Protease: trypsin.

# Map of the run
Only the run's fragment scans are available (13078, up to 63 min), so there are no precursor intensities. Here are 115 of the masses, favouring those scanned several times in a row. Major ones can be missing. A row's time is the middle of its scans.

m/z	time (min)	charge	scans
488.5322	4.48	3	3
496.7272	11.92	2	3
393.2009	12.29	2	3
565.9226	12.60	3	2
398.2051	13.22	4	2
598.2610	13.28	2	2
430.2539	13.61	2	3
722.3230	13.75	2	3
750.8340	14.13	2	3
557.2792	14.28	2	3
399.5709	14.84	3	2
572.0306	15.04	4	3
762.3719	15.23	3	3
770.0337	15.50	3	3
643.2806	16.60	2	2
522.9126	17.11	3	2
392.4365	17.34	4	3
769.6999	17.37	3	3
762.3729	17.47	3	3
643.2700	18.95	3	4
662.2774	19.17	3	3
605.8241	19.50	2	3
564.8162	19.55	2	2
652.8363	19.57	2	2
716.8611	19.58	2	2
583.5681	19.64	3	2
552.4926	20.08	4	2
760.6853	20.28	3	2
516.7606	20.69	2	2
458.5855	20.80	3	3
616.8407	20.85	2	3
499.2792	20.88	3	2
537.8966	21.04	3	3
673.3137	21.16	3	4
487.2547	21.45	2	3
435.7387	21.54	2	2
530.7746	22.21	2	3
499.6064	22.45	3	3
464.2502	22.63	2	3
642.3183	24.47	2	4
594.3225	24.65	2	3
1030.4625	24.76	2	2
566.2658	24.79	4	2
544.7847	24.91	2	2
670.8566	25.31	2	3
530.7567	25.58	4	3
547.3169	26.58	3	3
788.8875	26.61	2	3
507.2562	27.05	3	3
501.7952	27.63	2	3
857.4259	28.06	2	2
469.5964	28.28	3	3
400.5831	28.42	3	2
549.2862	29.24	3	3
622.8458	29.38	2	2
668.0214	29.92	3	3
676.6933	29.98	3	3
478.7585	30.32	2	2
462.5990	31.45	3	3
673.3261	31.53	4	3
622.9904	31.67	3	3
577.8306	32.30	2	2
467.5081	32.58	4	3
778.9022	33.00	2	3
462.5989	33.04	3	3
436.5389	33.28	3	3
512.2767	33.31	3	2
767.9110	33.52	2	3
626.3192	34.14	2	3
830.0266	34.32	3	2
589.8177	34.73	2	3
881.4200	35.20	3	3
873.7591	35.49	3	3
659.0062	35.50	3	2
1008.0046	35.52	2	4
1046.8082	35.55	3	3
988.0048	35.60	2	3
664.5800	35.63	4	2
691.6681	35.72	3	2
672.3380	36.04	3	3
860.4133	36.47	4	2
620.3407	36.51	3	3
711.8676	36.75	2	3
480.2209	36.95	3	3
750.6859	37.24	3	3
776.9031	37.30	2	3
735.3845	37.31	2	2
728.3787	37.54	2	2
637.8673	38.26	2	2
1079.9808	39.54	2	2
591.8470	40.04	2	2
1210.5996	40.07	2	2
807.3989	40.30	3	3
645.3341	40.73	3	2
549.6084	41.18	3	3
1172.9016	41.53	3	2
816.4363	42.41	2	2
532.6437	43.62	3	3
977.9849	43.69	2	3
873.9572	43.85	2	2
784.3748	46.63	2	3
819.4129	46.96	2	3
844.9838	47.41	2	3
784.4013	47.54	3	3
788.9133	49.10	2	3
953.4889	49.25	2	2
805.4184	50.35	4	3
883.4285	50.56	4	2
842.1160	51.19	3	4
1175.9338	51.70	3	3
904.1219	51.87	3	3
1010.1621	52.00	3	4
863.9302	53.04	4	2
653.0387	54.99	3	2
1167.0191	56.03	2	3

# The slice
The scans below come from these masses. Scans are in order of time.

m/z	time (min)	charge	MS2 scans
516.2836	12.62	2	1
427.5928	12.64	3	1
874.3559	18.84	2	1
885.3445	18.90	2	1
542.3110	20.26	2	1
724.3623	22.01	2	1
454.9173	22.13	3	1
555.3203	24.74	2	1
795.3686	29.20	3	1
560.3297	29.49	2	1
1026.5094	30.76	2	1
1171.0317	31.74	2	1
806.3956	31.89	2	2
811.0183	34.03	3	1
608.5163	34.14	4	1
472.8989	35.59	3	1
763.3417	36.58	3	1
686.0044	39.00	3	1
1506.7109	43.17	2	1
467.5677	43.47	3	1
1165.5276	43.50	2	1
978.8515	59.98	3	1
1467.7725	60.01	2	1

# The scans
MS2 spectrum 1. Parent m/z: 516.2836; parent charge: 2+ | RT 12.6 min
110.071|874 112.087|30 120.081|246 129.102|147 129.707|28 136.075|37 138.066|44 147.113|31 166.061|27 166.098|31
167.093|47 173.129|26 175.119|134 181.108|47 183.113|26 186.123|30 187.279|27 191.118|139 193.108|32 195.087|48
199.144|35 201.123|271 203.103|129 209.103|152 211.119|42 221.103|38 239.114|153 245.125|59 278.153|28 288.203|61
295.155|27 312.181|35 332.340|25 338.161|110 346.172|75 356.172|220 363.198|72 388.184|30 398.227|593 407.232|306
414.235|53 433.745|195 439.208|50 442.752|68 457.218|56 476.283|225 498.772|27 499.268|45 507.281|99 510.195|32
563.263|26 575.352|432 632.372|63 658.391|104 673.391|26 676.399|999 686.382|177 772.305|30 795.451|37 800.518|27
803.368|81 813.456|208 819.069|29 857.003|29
Possible peptides:
1. FAHTVITSR (99%)
What each peak is: 110.071 = H immonium, 112.087 = R-NH3 immonium, 120.081 = F immonium, 173.129 = int. TV-CO, 175.119 = y1, 181.108 = int. AH-CO, 183.113 = int. TV-H2O, 191.118 = a2, 201.123 = int. TV, 209.103 = int. AH, 211.119 = int. HT-CO, 221.103 = int. HT-H2O, 239.114 = int. HT, 245.125 = y2-NH3, 338.161 = b3-H2O, 346.172 = y3-NH3, 356.172 = b3, 363.198 = y3, 398.227 = y7-H2O²⁺, 407.232 = y7²⁺, 433.745 = y8-H2O²⁺, 439.208 = b4-H2O, 442.752 = y8²⁺, 457.218 = b4, 476.283 = y4, 507.281 = prec-H2O²⁺, 575.352 = y5, 658.391 = y6-H2O, 676.399 = y6, 795.451 = y7-H2O, 813.456 = y7

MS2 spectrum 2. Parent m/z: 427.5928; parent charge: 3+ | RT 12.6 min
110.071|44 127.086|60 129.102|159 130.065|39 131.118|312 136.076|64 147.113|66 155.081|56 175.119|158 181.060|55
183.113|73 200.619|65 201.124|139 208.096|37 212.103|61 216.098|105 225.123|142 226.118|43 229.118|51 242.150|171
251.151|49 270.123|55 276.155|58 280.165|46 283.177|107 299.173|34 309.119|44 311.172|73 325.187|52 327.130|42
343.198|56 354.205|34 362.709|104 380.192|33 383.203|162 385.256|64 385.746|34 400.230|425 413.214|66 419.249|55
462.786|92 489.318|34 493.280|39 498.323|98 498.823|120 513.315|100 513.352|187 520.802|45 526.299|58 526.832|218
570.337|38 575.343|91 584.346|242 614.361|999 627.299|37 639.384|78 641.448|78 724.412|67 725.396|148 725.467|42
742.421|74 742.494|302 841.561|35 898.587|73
Possible peptides:
1. LDGPGVTKPLRK (99%)
What each peak is: 129.102 = y1-H2O, 147.113 = y1, 201.124 = a2, 212.103 = int. GPG, 229.118 = b2, 311.172 = int. GPGV, 327.130 = int. DGPG, 489.318 = y9-H2O²⁺, 498.323 = y9²⁺, 498.823 = y9²⁺ 13C, 513.352 = y4, 526.832 = y10²⁺, 575.343 = y11-H2O²⁺, 584.346 = y11²⁺, 641.448 = y5, 725.467 = y6-NH3, 742.494 = y6, 841.561 = y7, 898.587 = y8

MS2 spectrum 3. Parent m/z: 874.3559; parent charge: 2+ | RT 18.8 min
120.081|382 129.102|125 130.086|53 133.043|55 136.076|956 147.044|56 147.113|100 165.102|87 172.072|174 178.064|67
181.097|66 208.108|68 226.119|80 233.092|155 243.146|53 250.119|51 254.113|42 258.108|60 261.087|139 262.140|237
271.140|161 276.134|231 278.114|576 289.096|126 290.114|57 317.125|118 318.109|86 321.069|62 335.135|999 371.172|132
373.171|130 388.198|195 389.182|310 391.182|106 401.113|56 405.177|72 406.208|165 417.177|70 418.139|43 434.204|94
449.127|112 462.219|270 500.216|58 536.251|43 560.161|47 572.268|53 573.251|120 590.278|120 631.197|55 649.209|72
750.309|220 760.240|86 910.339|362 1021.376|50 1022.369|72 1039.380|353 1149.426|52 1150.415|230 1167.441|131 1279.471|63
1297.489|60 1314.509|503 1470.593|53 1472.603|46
Possible peptides:
1. YNGVFQEC(cam)C(cam)QAEDK (99%)
What each peak is: 120.081 = F immonium, 129.102 = y1-H2O, 130.086 = y1-NH3, 133.043 = C(cam) immonium, 136.076 = Y immonium, 147.113 = y1, 172.072 = int. NG, 250.119 = a2, 258.108 = int. QE, 261.087 = b2-NH3, 262.140 = y2, 271.140 = int. NGV, 276.134 = int. FQ, 278.114 = b2, 289.096 = int. C(cam)Q, 317.125 = b3-H2O, 318.109 = b3-NH3, 321.069 = int. C(cam)C(cam), 335.135 = b3, 373.171 = y3-H2O, 391.182 = y3, 405.177 = int. FQE, 406.208 = a4, 417.177 = b4-NH3, 418.139 = int. QEC(cam), 434.204 = b4, 449.127 = int. C(cam)C(cam)Q, 462.219 = y4, 572.268 = y5-H2O, 573.251 = y5-NH3, 590.278 = y5, 750.309 = y6, 910.339 = y7, 1021.376 = y8-H2O, 1039.380 = y8, 1149.426 = y9-H2O, 1150.415 = y9-NH3, 1167.441 = y9, 1297.489 = y10-NH3, 1314.509 = y10, 1470.593 = y12

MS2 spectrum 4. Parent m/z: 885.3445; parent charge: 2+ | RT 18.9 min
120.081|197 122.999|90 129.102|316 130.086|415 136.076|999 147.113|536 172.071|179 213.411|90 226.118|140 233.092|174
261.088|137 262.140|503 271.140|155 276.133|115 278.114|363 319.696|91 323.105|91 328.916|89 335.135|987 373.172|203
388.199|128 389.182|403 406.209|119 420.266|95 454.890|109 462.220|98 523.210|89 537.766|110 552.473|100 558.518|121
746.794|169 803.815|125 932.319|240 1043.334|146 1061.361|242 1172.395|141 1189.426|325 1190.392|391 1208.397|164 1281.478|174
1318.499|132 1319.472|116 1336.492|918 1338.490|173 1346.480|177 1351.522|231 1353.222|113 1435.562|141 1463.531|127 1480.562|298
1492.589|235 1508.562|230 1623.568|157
Compared with scan 3, this peptide measures about 21.98 Da heavier. Shared peaks include scan 3's b2, b3, y1 and y2. Shifted by that mass: that scan's y7 to 932.319, y8 to 1061.361, y9 to 1189.426, y10 to 1336.492, y12 to 1492.589.
Possible peptides:
1. YNGVFQEC(cam)C(cam)QAEDK + a sodium ion in place of a proton (+21.982 Da) (site open) (90%)
What each peak is: 120.081 = F immonium, 129.102 = y1-H2O, 130.086 = y1-NH3, 136.076 = Y immonium, 147.113 = y1, 172.071 = int. NG, 261.088 = b2-NH3, 262.140 = y2, 271.140 = int. NGV, 276.133 = int. FQ, 278.114 = b2, 335.135 = b3, 746.794 = y12²⁺, 803.815 = y13²⁺, 932.319 = y7, 1061.361 = y8, 1172.395 = y9-NH3, 1189.426 = y9, 1319.472 = y10-NH3, 1336.492 = y10, 1435.562 = y11, 1480.562 = a12, 1492.589 = y12, 1508.562 = b12

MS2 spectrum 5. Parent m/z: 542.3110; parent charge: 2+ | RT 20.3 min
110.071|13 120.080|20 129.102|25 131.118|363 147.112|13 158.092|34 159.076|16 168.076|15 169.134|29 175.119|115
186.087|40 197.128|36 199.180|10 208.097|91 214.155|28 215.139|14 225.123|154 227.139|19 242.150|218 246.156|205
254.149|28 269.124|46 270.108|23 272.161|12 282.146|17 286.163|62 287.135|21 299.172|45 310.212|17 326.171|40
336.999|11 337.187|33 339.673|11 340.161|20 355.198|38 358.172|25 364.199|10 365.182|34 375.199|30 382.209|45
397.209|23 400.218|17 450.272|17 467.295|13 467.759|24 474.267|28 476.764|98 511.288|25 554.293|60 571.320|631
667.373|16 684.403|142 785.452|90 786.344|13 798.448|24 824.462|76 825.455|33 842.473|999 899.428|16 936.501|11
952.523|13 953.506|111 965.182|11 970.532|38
Possible peptides:
1. LQGTLPVEAR (99%)
What each peak is: 158.092 = y1-NH3, 159.076 = int. GT, 169.134 = int. PV-CO, 175.119 = y1, 186.087 = int. QG, 197.128 = int. PV, 214.155 = a2, 215.139 = int. TL, 225.123 = b2-NH3, 242.150 = b2, 246.156 = y2, 254.149 = int. GTL-H2O, 269.124 = int. QGT-H2O, 272.161 = int. GTL, 282.146 = b3-NH3, 286.163 = y5²⁺, 287.135 = int. QGT, 299.172 = b3, 310.212 = int. LPV, 326.171 = int. PVE, 358.172 = y3-NH3, 375.199 = y3, 382.209 = b4-H2O, 397.209 = int. PVEA, 400.218 = b4, 474.267 = y4, 476.764 = y9-H2O²⁺, 554.293 = y5-NH3, 571.320 = y5, 667.373 = y6-NH3, 684.403 = y6, 785.452 = y7, 824.462 = y8-H2O, 842.473 = y8, 952.523 = y9-H2O, 953.506 = y9-NH3, 970.532 = y9

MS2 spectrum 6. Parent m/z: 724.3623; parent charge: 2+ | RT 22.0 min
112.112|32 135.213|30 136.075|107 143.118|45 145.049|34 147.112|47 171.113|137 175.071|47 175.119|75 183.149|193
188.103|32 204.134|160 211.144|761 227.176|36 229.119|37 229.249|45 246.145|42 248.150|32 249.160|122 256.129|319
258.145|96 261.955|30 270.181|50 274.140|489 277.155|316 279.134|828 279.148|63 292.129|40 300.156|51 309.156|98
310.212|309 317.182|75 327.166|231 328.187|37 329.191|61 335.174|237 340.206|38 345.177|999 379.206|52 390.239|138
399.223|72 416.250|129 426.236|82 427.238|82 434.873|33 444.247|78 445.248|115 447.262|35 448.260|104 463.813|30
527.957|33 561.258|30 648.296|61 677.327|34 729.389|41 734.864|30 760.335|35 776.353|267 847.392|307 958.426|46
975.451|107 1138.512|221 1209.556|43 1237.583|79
Possible peptides:
1. (+26)-LAVYQAGASEGAER (85%)
2. none of these (15%)
What each peak is: 112.112 = a1, 136.075 = Y immonium, 175.119 = y1, 183.149 = a2, 211.144 = b2, 310.212 = b3, 561.258 = y5, 648.296 = y6, 729.389 = b7, 776.353 = y8, 847.392 = y9, 958.426 = y10-NH3, 975.451 = y10, 1138.512 = y11, 1237.583 = y12

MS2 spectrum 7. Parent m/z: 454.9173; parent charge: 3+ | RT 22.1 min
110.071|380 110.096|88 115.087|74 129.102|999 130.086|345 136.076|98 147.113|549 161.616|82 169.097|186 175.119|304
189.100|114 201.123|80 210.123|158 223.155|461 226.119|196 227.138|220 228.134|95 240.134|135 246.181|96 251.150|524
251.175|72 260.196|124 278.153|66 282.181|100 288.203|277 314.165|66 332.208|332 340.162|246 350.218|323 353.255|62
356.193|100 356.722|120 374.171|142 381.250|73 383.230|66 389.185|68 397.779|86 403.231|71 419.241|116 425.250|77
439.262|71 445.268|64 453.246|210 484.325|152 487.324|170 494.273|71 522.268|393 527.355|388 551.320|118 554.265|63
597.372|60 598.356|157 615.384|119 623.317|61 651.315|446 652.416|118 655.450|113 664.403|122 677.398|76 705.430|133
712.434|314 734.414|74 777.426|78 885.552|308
Possible peptides:
1. HLVD(cam)EPQNLIK (75%)
2. none of these (25%)
What each peak is: 110.071 = H immonium, 129.102 = y1-H2O, 130.086 = y1-NH3, 147.113 = y1, 223.155 = a2, 226.119 = int. PQ, 228.134 = int. NL, 251.150 = b2, 260.196 = y2, 332.208 = b3-H2O, 340.162 = int. PQN, 350.218 = b3, 356.193 = int. QNL, 356.722 = y6²⁺, 453.246 = int. PQNL, 487.324 = y4, 494.273 = a4, 522.268 = b4, 598.356 = y5-NH3, 615.384 = y5, 623.317 = a5, 651.315 = b5, 712.434 = y6

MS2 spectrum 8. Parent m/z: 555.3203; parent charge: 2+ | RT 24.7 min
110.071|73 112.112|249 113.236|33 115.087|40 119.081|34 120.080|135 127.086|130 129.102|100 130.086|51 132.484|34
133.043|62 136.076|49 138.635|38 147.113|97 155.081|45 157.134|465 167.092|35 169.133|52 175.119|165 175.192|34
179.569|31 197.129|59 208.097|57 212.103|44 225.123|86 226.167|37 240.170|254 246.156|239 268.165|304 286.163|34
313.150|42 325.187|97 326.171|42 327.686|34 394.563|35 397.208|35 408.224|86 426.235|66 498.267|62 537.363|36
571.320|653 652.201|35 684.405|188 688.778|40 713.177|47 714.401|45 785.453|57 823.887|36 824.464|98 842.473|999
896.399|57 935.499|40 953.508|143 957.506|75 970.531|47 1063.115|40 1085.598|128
Against scan 5, this peptide measures about 26.02 Da heavier. Recurring here: that scan's y1, y2, y5, y5²⁺, y6, y7, y8 and y9. Shifted by that mass: that scan's b2 to 268.165, b3 to 325.187, b4 to 426.235.
Possible peptides:
1. (+26)-LQGTLPVEAR (85%)
2. none of these (15%)
What each peak is: 112.112 = a1, 169.133 = int. PV-CO, 175.119 = y1, 197.129 = int. PV, 240.170 = a2, 246.156 = y2, 268.165 = b2, 286.163 = y5²⁺, 325.187 = b3, 326.171 = int. PVE, 397.208 = int. PVEA, 408.224 = b4-H2O, 426.235 = b4, 571.320 = y5, 684.405 = y6, 785.453 = y7, 824.464 = y8-H2O, 842.473 = y8, 953.508 = y9-NH3, 970.531 = y9

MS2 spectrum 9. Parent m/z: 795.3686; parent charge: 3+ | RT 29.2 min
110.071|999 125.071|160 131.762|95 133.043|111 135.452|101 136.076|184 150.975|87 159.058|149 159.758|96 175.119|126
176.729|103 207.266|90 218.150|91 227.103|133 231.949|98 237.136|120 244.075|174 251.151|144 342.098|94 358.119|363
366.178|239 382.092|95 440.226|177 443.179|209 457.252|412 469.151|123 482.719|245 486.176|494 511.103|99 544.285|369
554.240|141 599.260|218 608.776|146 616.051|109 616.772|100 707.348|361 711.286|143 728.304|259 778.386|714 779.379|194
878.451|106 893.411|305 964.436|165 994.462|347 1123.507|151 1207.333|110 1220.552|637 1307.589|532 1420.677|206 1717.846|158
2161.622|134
Possible peptides:
1. (+26)-C(cam)GNQLEVHLSPETDAYSPGQR (90%)
What each peak is: 110.071 = H immonium, 133.043 = C(cam) immonium, 136.076 = Y immonium, 159.058 = a1, 175.119 = y1, 227.103 = int. PE, 237.136 = int. VH, 244.075 = b2, 251.151 = int. HL, 358.119 = b3, 366.178 = int. EVH, 440.226 = y4-NH3, 443.179 = int. PETD, 457.252 = y4, 469.151 = b4-NH3, 482.719 = b8²⁺, 486.176 = b4, 544.285 = y5, 599.260 = b5, 707.348 = y6, 728.304 = b6, 778.386 = y7, 893.411 = y8, 964.436 = b8, 994.462 = y9, 1123.507 = y10, 1220.552 = y11, 1307.589 = y12, 1420.677 = y13

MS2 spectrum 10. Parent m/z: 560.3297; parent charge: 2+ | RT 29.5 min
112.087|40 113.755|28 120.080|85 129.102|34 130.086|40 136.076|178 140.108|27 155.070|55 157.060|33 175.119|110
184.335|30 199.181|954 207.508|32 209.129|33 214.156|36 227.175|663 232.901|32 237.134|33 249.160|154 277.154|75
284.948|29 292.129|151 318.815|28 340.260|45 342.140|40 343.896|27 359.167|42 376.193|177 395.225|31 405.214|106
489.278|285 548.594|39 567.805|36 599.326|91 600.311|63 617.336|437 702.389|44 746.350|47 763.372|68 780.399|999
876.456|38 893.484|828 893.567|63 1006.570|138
Possible peptides:
1. LLIYQISNR (99%)
What each peak is: 112.087 = R-NH3 immonium, 136.076 = Y immonium, 175.119 = y1, 199.181 = a2, 227.175 = b2, 249.160 = int. IY-CO, 277.154 = int. IY, 292.129 = int. YQ, 340.260 = b3, 359.167 = y3-NH3, 376.193 = y3, 405.214 = int. IYQ, 489.278 = y4, 599.326 = y5-H2O, 600.311 = y5-NH3, 617.336 = y5, 763.372 = y6-NH3, 780.399 = y6, 876.456 = y7-NH3, 893.484 = y7, 1006.570 = y8

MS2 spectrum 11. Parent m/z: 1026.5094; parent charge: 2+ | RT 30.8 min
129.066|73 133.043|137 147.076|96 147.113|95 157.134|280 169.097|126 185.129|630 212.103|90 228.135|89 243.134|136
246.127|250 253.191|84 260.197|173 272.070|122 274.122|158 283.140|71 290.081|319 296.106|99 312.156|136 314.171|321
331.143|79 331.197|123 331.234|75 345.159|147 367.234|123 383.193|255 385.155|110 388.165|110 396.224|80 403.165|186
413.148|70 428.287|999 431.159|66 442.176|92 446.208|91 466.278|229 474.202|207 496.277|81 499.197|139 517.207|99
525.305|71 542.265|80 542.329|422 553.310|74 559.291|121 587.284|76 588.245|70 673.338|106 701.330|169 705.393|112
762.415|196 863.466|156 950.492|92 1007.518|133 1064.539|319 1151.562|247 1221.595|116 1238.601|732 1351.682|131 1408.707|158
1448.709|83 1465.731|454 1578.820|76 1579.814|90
Possible peptides:
1. ALEC(cam)LGGISSGGSTGYNPALK (99%)
What each peak is: 133.043 = C(cam) immonium, 147.113 = y1, 157.134 = a2, 169.097 = int. PA, 185.129 = b2, 212.103 = int. NP, 228.135 = int. LGG, 243.134 = int. LE, 246.127 = int. C(cam)L-CO, 260.197 = y2, 272.070 = int. EC(cam)-H2O, 274.122 = int. C(cam)L, 283.140 = int. NPA, 290.081 = int. EC(cam), 314.171 = b3, 331.143 = int. C(cam)LG, 331.234 = y3, 385.155 = int. LEC(cam)-H2O, 388.165 = int. C(cam)LGG, 396.224 = int. NPAL, 403.165 = int. LEC(cam), 428.287 = y4, 446.208 = a4, 474.202 = b4, 525.305 = y5-NH3, 542.329 = y5, 559.291 = a5, 587.284 = b5, 673.338 = a7, 701.330 = b7, 705.393 = y6, 762.415 = y7, 863.466 = y8, 950.492 = y9, 1007.518 = y10, 1064.539 = y11, 1151.562 = y12, 1238.601 = y13, 1351.682 = y14, 1408.707 = y15, 1448.709 = y16-NH3, 1465.731 = y16, 1578.820 = y17, 1579.814 = y17 13C

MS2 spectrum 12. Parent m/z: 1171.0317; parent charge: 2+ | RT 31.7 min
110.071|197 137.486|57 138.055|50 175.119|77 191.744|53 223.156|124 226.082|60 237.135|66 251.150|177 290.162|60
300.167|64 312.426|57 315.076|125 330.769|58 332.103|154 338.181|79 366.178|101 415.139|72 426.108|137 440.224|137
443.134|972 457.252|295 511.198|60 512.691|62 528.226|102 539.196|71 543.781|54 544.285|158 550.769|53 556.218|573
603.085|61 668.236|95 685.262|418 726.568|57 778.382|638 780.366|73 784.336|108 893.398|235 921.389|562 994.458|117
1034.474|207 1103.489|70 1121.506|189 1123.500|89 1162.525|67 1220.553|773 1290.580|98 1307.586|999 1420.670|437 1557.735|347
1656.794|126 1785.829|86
Against scan 9, this peptide measures about 43.04 Da lighter. Shared peaks include scan 9's y4, y5, y7, y9, y10, y11, y12 and y13. Shifted by that mass: that scan's b4 to 443.134, b5 to 556.218, b6 to 685.262, b8 to 921.389.
Possible peptides:
1. C(cam)GNQ(-nh3)LEVHLSPETDAYSPGQR (55%)
2. C(cam)GN(-nh3)QLEVHLSPETDAYSPGQR (15%)
3. none of these (30%)
What each peak is under the best match: 110.071 = H immonium, 175.119 = y1, 223.156 = int. HL-CO, 226.082 = int. NQ(-nh3), 237.135 = int. VH, 251.150 = int. HL, 315.076 = b3-NH3, 332.103 = b3, 338.181 = int. HLS, 366.178 = int. EVH, 415.139 = a4, 426.108 = b4-NH3, 440.224 = y4-NH3, 443.134 = b4, 457.252 = y4, 528.226 = a5, 539.196 = b5-NH3, 544.285 = y5, 556.218 = b5, 668.236 = b6-NH3, 685.262 = b6, 778.382 = y7, 784.336 = b7, 893.398 = a8, 921.389 = b8, 994.458 = y9, 1034.474 = b9, 1103.489 = b10-H2O, 1121.506 = b10, 1123.500 = y10, 1162.525 = prec-NH3²⁺, 1220.553 = y11, 1307.586 = y12, 1420.670 = y13, 1557.735 = y14, 1656.794 = y15, 1785.829 = y16

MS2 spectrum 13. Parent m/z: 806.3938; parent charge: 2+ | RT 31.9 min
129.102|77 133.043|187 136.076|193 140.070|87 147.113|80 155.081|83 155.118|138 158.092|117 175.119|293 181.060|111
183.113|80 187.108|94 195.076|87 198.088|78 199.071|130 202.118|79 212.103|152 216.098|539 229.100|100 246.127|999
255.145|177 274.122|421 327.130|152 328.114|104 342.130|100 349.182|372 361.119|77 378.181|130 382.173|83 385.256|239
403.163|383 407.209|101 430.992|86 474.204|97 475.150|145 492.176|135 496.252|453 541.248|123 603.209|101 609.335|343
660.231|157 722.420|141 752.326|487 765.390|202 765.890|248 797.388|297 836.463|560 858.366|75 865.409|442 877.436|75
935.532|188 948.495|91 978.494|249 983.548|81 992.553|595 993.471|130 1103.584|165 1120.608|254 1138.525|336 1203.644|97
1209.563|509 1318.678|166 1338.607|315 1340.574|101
Possible peptides:
1. QTDM(ox)QGVNLLFSSR (99%)
What each peak is: 158.092 = y1-NH3, 175.119 = y1, 202.118 = a2, 212.103 = b2-H2O, 327.130 = b3-H2O, 328.114 = b3-NH3, 349.182 = y3, 475.150 = b4-NH3, 492.176 = b4, 496.252 = y4, 603.209 = b5-NH3, 609.335 = y5, 660.231 = b6-NH3, 722.420 = y6, 797.388 = prec-H2O²⁺, 836.463 = y7, 935.532 = y8, 992.553 = y9, 1103.584 = y10-NH3, 1120.608 = y10, 1203.644 = y11-CH4SO, 1318.678 = y12-CH4SO
Another precursor seems to contribute: C(cam)LEAC(cam)LISEETMR (2+, m/z 806.36): 274.122 = b2, 403.163 = b3, 407.209 = y3, 474.204 = b4, 752.326 = y6, 865.409 = y7, 978.494 = y8, 1138.525 = y9, 1209.563 = y10, 1338.607 = y11

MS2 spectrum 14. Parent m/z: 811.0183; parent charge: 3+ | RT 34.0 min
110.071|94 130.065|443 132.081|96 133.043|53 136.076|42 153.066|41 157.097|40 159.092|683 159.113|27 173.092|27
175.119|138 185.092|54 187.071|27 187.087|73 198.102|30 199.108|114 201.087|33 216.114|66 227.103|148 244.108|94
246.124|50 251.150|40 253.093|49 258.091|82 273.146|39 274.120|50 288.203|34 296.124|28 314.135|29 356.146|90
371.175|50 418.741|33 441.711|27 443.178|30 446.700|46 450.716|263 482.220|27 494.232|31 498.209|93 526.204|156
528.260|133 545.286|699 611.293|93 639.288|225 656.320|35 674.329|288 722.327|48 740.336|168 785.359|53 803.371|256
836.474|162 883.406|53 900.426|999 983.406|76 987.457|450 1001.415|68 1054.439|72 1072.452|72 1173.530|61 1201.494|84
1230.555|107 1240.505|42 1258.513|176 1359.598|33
Possible peptides:
1. SWDHLTC(cam)TAEGWSPEEPC(cam)LR (99%)
What each peak is: 110.071 = H immonium, 133.043 = C(cam) immonium, 157.097 = int. SP-CO, 159.092 = W immonium, 173.092 = int. TA, 175.119 = y1, 185.092 = int. SP, 187.071 = int. EG, 199.108 = int. PE-CO, 201.087 = int. AE, 216.114 = int. GW-CO, 227.103 = int. PE, 244.108 = int. GW, 246.124 = a2, 251.150 = int. HL, 253.093 = int. DH, 258.091 = int. PC(cam), 273.146 = y4²⁺, 274.120 = b2, 288.203 = y2, 296.124 = int. SPE-H2O, 314.135 = int. SPE, 356.146 = int. PEE, 371.175 = int. PC(cam)L, 441.711 = y7-H2O²⁺, 443.178 = int. SPEE, 450.716 = y7²⁺, 494.232 = y8²⁺, 498.209 = a4, 526.204 = b4, 528.260 = y4-NH3, 545.286 = y4, 611.293 = a5, 639.288 = b5, 656.320 = y5-H2O, 674.329 = y5, 722.327 = b6-H2O, 740.336 = b6, 785.359 = y6-H2O, 803.371 = y6, 900.426 = y7, 983.406 = b8-H2O, 987.457 = y8, 1001.415 = b8, 1054.439 = b9-H2O, 1072.452 = b9, 1173.530 = y9, 1201.494 = b10, 1230.555 = y10, 1240.505 = b11-H2O, 1258.513 = b11, 1359.598 = y11

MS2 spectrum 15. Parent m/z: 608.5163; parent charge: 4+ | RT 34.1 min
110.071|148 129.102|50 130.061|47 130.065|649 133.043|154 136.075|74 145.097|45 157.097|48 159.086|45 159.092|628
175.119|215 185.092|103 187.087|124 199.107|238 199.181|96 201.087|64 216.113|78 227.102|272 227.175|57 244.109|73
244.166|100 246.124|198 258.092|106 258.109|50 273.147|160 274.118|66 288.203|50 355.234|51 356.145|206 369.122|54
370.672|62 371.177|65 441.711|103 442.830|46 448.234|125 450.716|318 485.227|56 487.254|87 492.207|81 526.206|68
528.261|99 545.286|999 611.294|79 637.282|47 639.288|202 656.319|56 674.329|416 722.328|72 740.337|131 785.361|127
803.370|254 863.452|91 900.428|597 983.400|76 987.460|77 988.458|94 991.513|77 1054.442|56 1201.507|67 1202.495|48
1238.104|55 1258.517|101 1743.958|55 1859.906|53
Same neutral mass as scan 14, in a different charge state and at about the same time. Recurring here: scan 14's y2, y4, y4²⁺, y5, y6, y7, y7²⁺ and y8.
Possible peptides:
1. SWDHLTC(cam)TAEGWSPEEPC(cam)LR (99%)
What each peak is: 110.071 = H immonium, 133.043 = C(cam) immonium, 157.097 = int. SP-CO, 159.092 = W immonium, 175.119 = y1, 185.092 = int. SP, 199.107 = int. PE-CO, 201.087 = int. AE, 216.113 = int. GW-CO, 227.102 = int. PE, 244.109 = int. GW, 246.124 = a2, 258.092 = int. PC(cam), 258.109 = int. AEG, 273.147 = y4²⁺, 274.118 = b2, 288.203 = y2, 356.145 = int. PEE, 370.672 = b6²⁺, 371.177 = int. PC(cam)L, 441.711 = y7-H2O²⁺, 448.234 = y3, 450.716 = y7²⁺, 485.227 = y8-H2O²⁺, 492.207 = b8-H2O²⁺, 526.206 = b4, 528.261 = y4-NH3, 545.286 = y4, 611.294 = a5, 639.288 = b5, 656.319 = y5-H2O, 674.329 = y5, 722.328 = b6-H2O, 740.337 = b6, 785.361 = y6-H2O, 803.370 = y6, 900.428 = y7, 983.400 = b8-H2O, 987.460 = y8, 988.458 = y8 13C, 1054.442 = b9-H2O, 1258.517 = b11

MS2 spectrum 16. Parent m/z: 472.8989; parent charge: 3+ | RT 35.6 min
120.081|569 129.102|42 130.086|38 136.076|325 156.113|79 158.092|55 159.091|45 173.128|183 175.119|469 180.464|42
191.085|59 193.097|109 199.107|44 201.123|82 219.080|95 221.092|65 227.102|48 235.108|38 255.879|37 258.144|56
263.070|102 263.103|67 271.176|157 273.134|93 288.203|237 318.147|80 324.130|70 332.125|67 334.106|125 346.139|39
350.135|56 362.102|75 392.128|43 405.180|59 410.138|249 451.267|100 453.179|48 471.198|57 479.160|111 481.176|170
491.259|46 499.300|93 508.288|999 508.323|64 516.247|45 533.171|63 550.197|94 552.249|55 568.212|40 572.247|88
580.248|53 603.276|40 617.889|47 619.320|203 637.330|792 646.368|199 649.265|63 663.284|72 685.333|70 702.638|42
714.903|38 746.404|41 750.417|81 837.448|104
Possible peptides:
1. FDM(ox)AVSLEGYLR (99%)
What each peak is: 120.081 = F immonium, 136.076 = Y immonium, 158.092 = y1-NH3, 173.128 = int. SL-CO, 175.119 = y1, 191.085 = int. M(ox)A-CO, 193.097 = int. GY-CO, 201.123 = int. SL, 219.080 = int. M(ox)A, 221.092 = int. GY, 235.108 = a2, 258.144 = int. AVS, 263.070 = int. DM(ox), 263.103 = b2, 271.176 = y2-NH3, 288.203 = y2, 318.147 = int. M(ox)AV, 332.125 = int. EGY-H2O, 334.106 = int. DM(ox)A, 346.139 = b3-CH4SO, 350.135 = int. EGY, 392.128 = b3-H2O, 405.180 = int. M(ox)AVS, 410.138 = b3, 451.267 = y3, 453.179 = a4, 481.176 = b4, 491.259 = y4-NH3, 508.288 = y4, 516.247 = b5-CH4SO, 552.249 = a5, 580.248 = b5, 603.276 = b6-CH4SO, 619.320 = y5-H2O, 637.330 = y5, 649.265 = b6-H2O, 750.417 = y6, 837.448 = y7

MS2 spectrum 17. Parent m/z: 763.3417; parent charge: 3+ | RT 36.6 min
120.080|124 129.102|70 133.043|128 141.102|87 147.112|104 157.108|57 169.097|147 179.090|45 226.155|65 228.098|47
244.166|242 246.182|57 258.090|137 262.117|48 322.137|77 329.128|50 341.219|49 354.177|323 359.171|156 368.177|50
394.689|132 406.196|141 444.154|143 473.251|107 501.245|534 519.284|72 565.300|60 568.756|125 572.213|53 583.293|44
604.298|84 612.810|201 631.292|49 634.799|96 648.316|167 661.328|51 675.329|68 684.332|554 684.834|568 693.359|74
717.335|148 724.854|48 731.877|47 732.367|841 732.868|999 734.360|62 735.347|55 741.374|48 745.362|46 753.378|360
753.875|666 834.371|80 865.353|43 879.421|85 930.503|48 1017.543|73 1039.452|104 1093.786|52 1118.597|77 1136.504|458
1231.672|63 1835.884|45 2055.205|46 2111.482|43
Possible peptides:
1. (+26)-AAANFFSASC(cam)VPC(cam)ADQSSFPK (85%)
2. none of these (15%)
What each peak is: 120.080 = F immonium, 129.102 = y1-H2O, 133.043 = C(cam) immonium, 141.102 = a2, 147.112 = y1, 169.097 = b2, 226.155 = y2-H2O, 244.166 = y2, 329.128 = int. PC(cam)A, 354.177 = b4, 444.154 = int. PC(cam)AD, 473.251 = a5, 501.245 = b5, 565.300 = y5, 568.756 = y10²⁺, 572.213 = int. PC(cam)ADQ, 631.292 = b6-NH3, 648.316 = b6, 693.359 = y6, 717.335 = b7-H2O, 735.347 = b7, 879.421 = y8, 1039.452 = y9, 1136.504 = y10

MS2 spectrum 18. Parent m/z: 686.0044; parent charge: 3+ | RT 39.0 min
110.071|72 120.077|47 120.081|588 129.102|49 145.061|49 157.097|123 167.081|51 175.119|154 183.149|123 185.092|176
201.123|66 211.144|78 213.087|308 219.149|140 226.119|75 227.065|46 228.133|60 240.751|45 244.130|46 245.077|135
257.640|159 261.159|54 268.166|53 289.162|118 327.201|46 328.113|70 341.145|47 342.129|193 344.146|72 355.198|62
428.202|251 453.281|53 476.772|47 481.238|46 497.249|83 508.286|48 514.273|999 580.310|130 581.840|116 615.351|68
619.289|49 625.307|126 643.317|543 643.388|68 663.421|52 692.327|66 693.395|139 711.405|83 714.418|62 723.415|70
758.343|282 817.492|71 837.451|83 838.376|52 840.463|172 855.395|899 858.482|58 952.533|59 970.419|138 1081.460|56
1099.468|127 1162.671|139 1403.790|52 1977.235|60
Possible peptides:
1. VGSPLGSLFVEDPDEPQNR (99%)
What each peak is: 120.081 = F immonium, 129.102 = a2, 145.061 = int. GS, 157.097 = b2, 167.081 = int. SP-H2O, 175.119 = y1, 183.149 = int. PL-CO, 185.092 = int. SP, 201.123 = int. SL, 211.144 = int. PL, 213.087 = int. DP, 226.119 = b3-H2O, 227.065 = int. ED-H2O, 244.130 = b3, 245.077 = int. ED, 257.640 = y4²⁺, 261.159 = int. LF, 268.166 = int. PLG, 289.162 = y2, 328.113 = int. DPD, 342.129 = int. EDP, 344.146 = int. VED, 355.198 = int. GSPL, 428.202 = y7²⁺, 497.249 = y4-NH3, 514.273 = y4, 580.310 = b7-H2O, 615.351 = int. PLGSLF, 625.307 = y5-H2O, 643.317 = y5, 693.395 = b8-H2O, 711.405 = b8, 758.343 = y6, 838.376 = y7-NH3, 840.463 = b9-H2O, 855.395 = y7, 970.419 = y8, 1081.460 = y9-H2O, 1099.468 = y9

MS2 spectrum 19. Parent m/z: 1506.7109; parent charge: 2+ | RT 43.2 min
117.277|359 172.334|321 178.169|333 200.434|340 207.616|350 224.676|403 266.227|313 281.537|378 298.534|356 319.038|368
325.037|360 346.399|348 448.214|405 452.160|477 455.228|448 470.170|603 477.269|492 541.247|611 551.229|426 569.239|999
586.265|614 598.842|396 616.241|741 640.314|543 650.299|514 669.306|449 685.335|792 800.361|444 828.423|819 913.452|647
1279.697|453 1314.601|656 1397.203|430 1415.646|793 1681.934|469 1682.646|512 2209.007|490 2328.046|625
Possible peptides:
1. MGPSNVVPGDSMQLAITGGNEEGFFTTQK (60%)
2. none of these (40%)
What each peak is: 470.170 = b5-NH3, 477.269 = y4, 569.239 = b6-NH3, 586.265 = b6, 616.241 = int. PGDSMQ, 685.335 = b7, 828.423 = y7, 1314.601 = y12, 1415.646 = y13

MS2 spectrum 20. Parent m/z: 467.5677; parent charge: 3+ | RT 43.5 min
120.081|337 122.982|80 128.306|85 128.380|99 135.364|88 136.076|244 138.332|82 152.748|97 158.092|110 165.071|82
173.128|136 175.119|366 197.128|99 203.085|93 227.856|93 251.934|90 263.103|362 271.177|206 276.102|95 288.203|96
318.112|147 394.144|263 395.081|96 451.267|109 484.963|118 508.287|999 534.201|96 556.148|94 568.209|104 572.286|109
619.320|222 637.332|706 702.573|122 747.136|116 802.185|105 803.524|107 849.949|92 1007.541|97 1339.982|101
Compared with scan 16, the neutral mass is about 15.99 Da lighter. The peaks in common include scan 16's b2, y1, y2, y3, y4 and y5. Moved by the same mass: scan 16's b3 to 394.144.
Possible peptides:
1. FDMAVSLEGYLR (99%)
What each peak is: 120.081 = F immonium, 136.076 = Y immonium, 158.092 = y1-NH3, 175.119 = y1, 203.085 = int. MA, 263.103 = b2, 271.177 = y2-NH3, 288.203 = y2, 318.112 = int. DMA, 394.144 = b3, 451.267 = y3, 508.287 = y4, 619.320 = y5-H2O, 637.332 = y5

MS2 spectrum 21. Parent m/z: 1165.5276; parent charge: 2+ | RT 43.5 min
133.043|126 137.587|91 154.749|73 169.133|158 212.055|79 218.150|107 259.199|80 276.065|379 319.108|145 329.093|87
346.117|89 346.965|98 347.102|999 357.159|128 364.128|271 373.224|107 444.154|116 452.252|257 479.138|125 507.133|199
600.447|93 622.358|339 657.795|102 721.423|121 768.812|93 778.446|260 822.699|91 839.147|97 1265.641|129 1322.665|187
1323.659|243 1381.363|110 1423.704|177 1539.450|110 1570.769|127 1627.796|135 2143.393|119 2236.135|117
Possible peptides:
1. C(cam)DAC(cam)PVGFTGPMMQGVGISFAK (99%)
What each peak is: 133.043 = a1, 218.150 = y2, 276.065 = b2, 319.108 = a3, 329.093 = b3-H2O, 347.102 = b3, 357.159 = int. C(cam)PV, 444.154 = int. DAC(cam)P, 452.252 = y4, 479.138 = a4, 507.133 = b4, 622.358 = y6, 721.423 = y7, 778.446 = y8, 1265.641 = y12, 1322.665 = y13, 1323.659 = y13 13C, 1423.704 = y14, 1570.769 = y15, 1627.796 = y16

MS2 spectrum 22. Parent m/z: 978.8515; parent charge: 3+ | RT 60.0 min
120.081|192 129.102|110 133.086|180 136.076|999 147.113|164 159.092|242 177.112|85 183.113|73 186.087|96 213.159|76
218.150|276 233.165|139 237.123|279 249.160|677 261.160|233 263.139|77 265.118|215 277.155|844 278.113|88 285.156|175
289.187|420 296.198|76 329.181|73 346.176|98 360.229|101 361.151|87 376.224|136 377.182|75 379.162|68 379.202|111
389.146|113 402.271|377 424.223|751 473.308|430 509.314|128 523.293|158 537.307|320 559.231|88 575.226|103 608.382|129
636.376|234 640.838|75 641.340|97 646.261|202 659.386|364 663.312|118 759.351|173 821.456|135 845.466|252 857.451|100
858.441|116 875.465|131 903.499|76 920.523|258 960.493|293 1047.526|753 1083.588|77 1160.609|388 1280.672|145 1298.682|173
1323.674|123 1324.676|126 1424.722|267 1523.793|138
Possible peptides:
1. YLFLVGQVYNTLVTYISDWWALAAK (99%)
What each peak is: 120.081 = F immonium, 129.102 = y1-H2O, 136.076 = Y immonium, 147.113 = y1, 159.092 = W immonium, 186.087 = int. GQ, 213.159 = int. LV, 218.150 = y2, 233.165 = int. LF-CO, 237.123 = int. TY-CO, 249.160 = a2, 261.160 = int. LF, 263.139 = int. VY, 265.118 = int. TY, 277.155 = b2, 278.113 = int. YN, 285.156 = int. VGQ, 289.187 = y3, 329.181 = int. NTL, 360.229 = int. FLV, 361.151 = int. YNT-H2O, 377.182 = int. VYN, 379.162 = int. YNT, 389.146 = int. SDW, 402.271 = y4, 424.223 = b3, 473.308 = y5, 509.314 = a4, 537.307 = b4, 559.231 = int. DWWA, 575.226 = int. SDWW, 608.382 = a5, 636.376 = b5, 659.386 = y6, 821.456 = b7, 845.466 = y7, 903.499 = b8-NH3, 920.523 = b8, 960.493 = y8, 1047.526 = y9, 1083.588 = b9, 1160.609 = y10, 1280.672 = b11-H2O, 1298.682 = b11, 1323.674 = y11, 1324.676 = y11 13C, 1424.722 = y12, 1523.793 = y13

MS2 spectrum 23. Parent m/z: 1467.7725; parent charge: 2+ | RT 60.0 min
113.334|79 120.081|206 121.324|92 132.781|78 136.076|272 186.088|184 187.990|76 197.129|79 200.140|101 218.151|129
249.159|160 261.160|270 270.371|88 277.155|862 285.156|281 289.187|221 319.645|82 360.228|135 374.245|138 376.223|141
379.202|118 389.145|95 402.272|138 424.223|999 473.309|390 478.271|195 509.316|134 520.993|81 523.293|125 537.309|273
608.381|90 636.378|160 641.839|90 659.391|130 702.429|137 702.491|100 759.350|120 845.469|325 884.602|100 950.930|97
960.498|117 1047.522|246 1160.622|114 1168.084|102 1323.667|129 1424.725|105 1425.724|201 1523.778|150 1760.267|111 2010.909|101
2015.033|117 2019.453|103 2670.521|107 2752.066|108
The same neutral mass as scan 22, at another charge and at about the same time. Recurring here: scan 22's y5, y6, y7, y8, y9, y10, y11 and y12.
Possible peptides:
1. YLFLVGQVYNTLVTYISDWWALAAK (99%)
What each peak is: 120.081 = F immonium, 136.076 = Y immonium, 186.088 = int. GQ, 200.140 = y2-H2O, 218.151 = y2, 249.159 = a2, 261.160 = int. LF, 277.155 = b2, 285.156 = int. VGQ, 289.187 = y3, 360.228 = int. FLV, 374.245 = int. LFL, 389.145 = int. SDW, 402.272 = y4, 424.223 = b3, 473.309 = y5, 509.316 = a4, 537.309 = b4, 608.381 = a5, 636.378 = b5, 659.391 = y6, 845.469 = y7, 960.498 = y8, 1047.522 = y9, 1160.622 = y10, 1323.667 = y11, 1424.725 = y12, 2015.033 = y17

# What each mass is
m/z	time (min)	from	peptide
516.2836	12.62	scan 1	FAHTVITSR
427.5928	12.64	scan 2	LDGPGVTKPLRK
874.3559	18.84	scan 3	YNGVFQEC(cam)C(cam)QAEDK
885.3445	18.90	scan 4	YNGVFQEC(cam)C(cam)QAEDK with a sodium ion in place of a proton (+21.982 Da); the site is not settled
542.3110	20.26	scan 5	LQGTLPVEAR
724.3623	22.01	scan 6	(+26)-LAVYQAGASEGAER
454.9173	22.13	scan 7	HLVD(cam)EPQNLIK (uncertain)
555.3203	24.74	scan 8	(+26)-LQGTLPVEAR
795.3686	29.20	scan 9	(+26)-C(cam)GNQLEVHLSPETDAYSPGQR
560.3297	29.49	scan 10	LLIYQISNR
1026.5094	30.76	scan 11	ALEC(cam)LGGISSGGSTGYNPALK
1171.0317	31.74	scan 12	C(cam)GNQ(-nh3)LEVHLSPETDAYSPGQR (uncertain)
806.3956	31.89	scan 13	QTDM(ox)QGVNLLFSSR
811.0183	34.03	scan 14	SWDHLTC(cam)TAEGWSPEEPC(cam)LR
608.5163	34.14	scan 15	SWDHLTC(cam)TAEGWSPEEPC(cam)LR
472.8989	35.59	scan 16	FDM(ox)AVSLEGYLR
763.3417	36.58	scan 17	(+26)-AAANFFSASC(cam)VPC(cam)ADQSSFPK
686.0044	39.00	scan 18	VGSPLGSLFVEDPDEPQNR
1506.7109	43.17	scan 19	MGPSNVVPGDSMQLAITGGNEEGFFTTQK (uncertain)
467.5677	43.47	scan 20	FDMAVSLEGYLR
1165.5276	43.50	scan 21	C(cam)DAC(cam)PVGFTGPMMQGVGISFAK
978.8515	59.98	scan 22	YLFLVGQVYNTLVTYISDWWALAAK
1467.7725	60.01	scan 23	YLFLVGQVYNTLVTYISDWWALAAK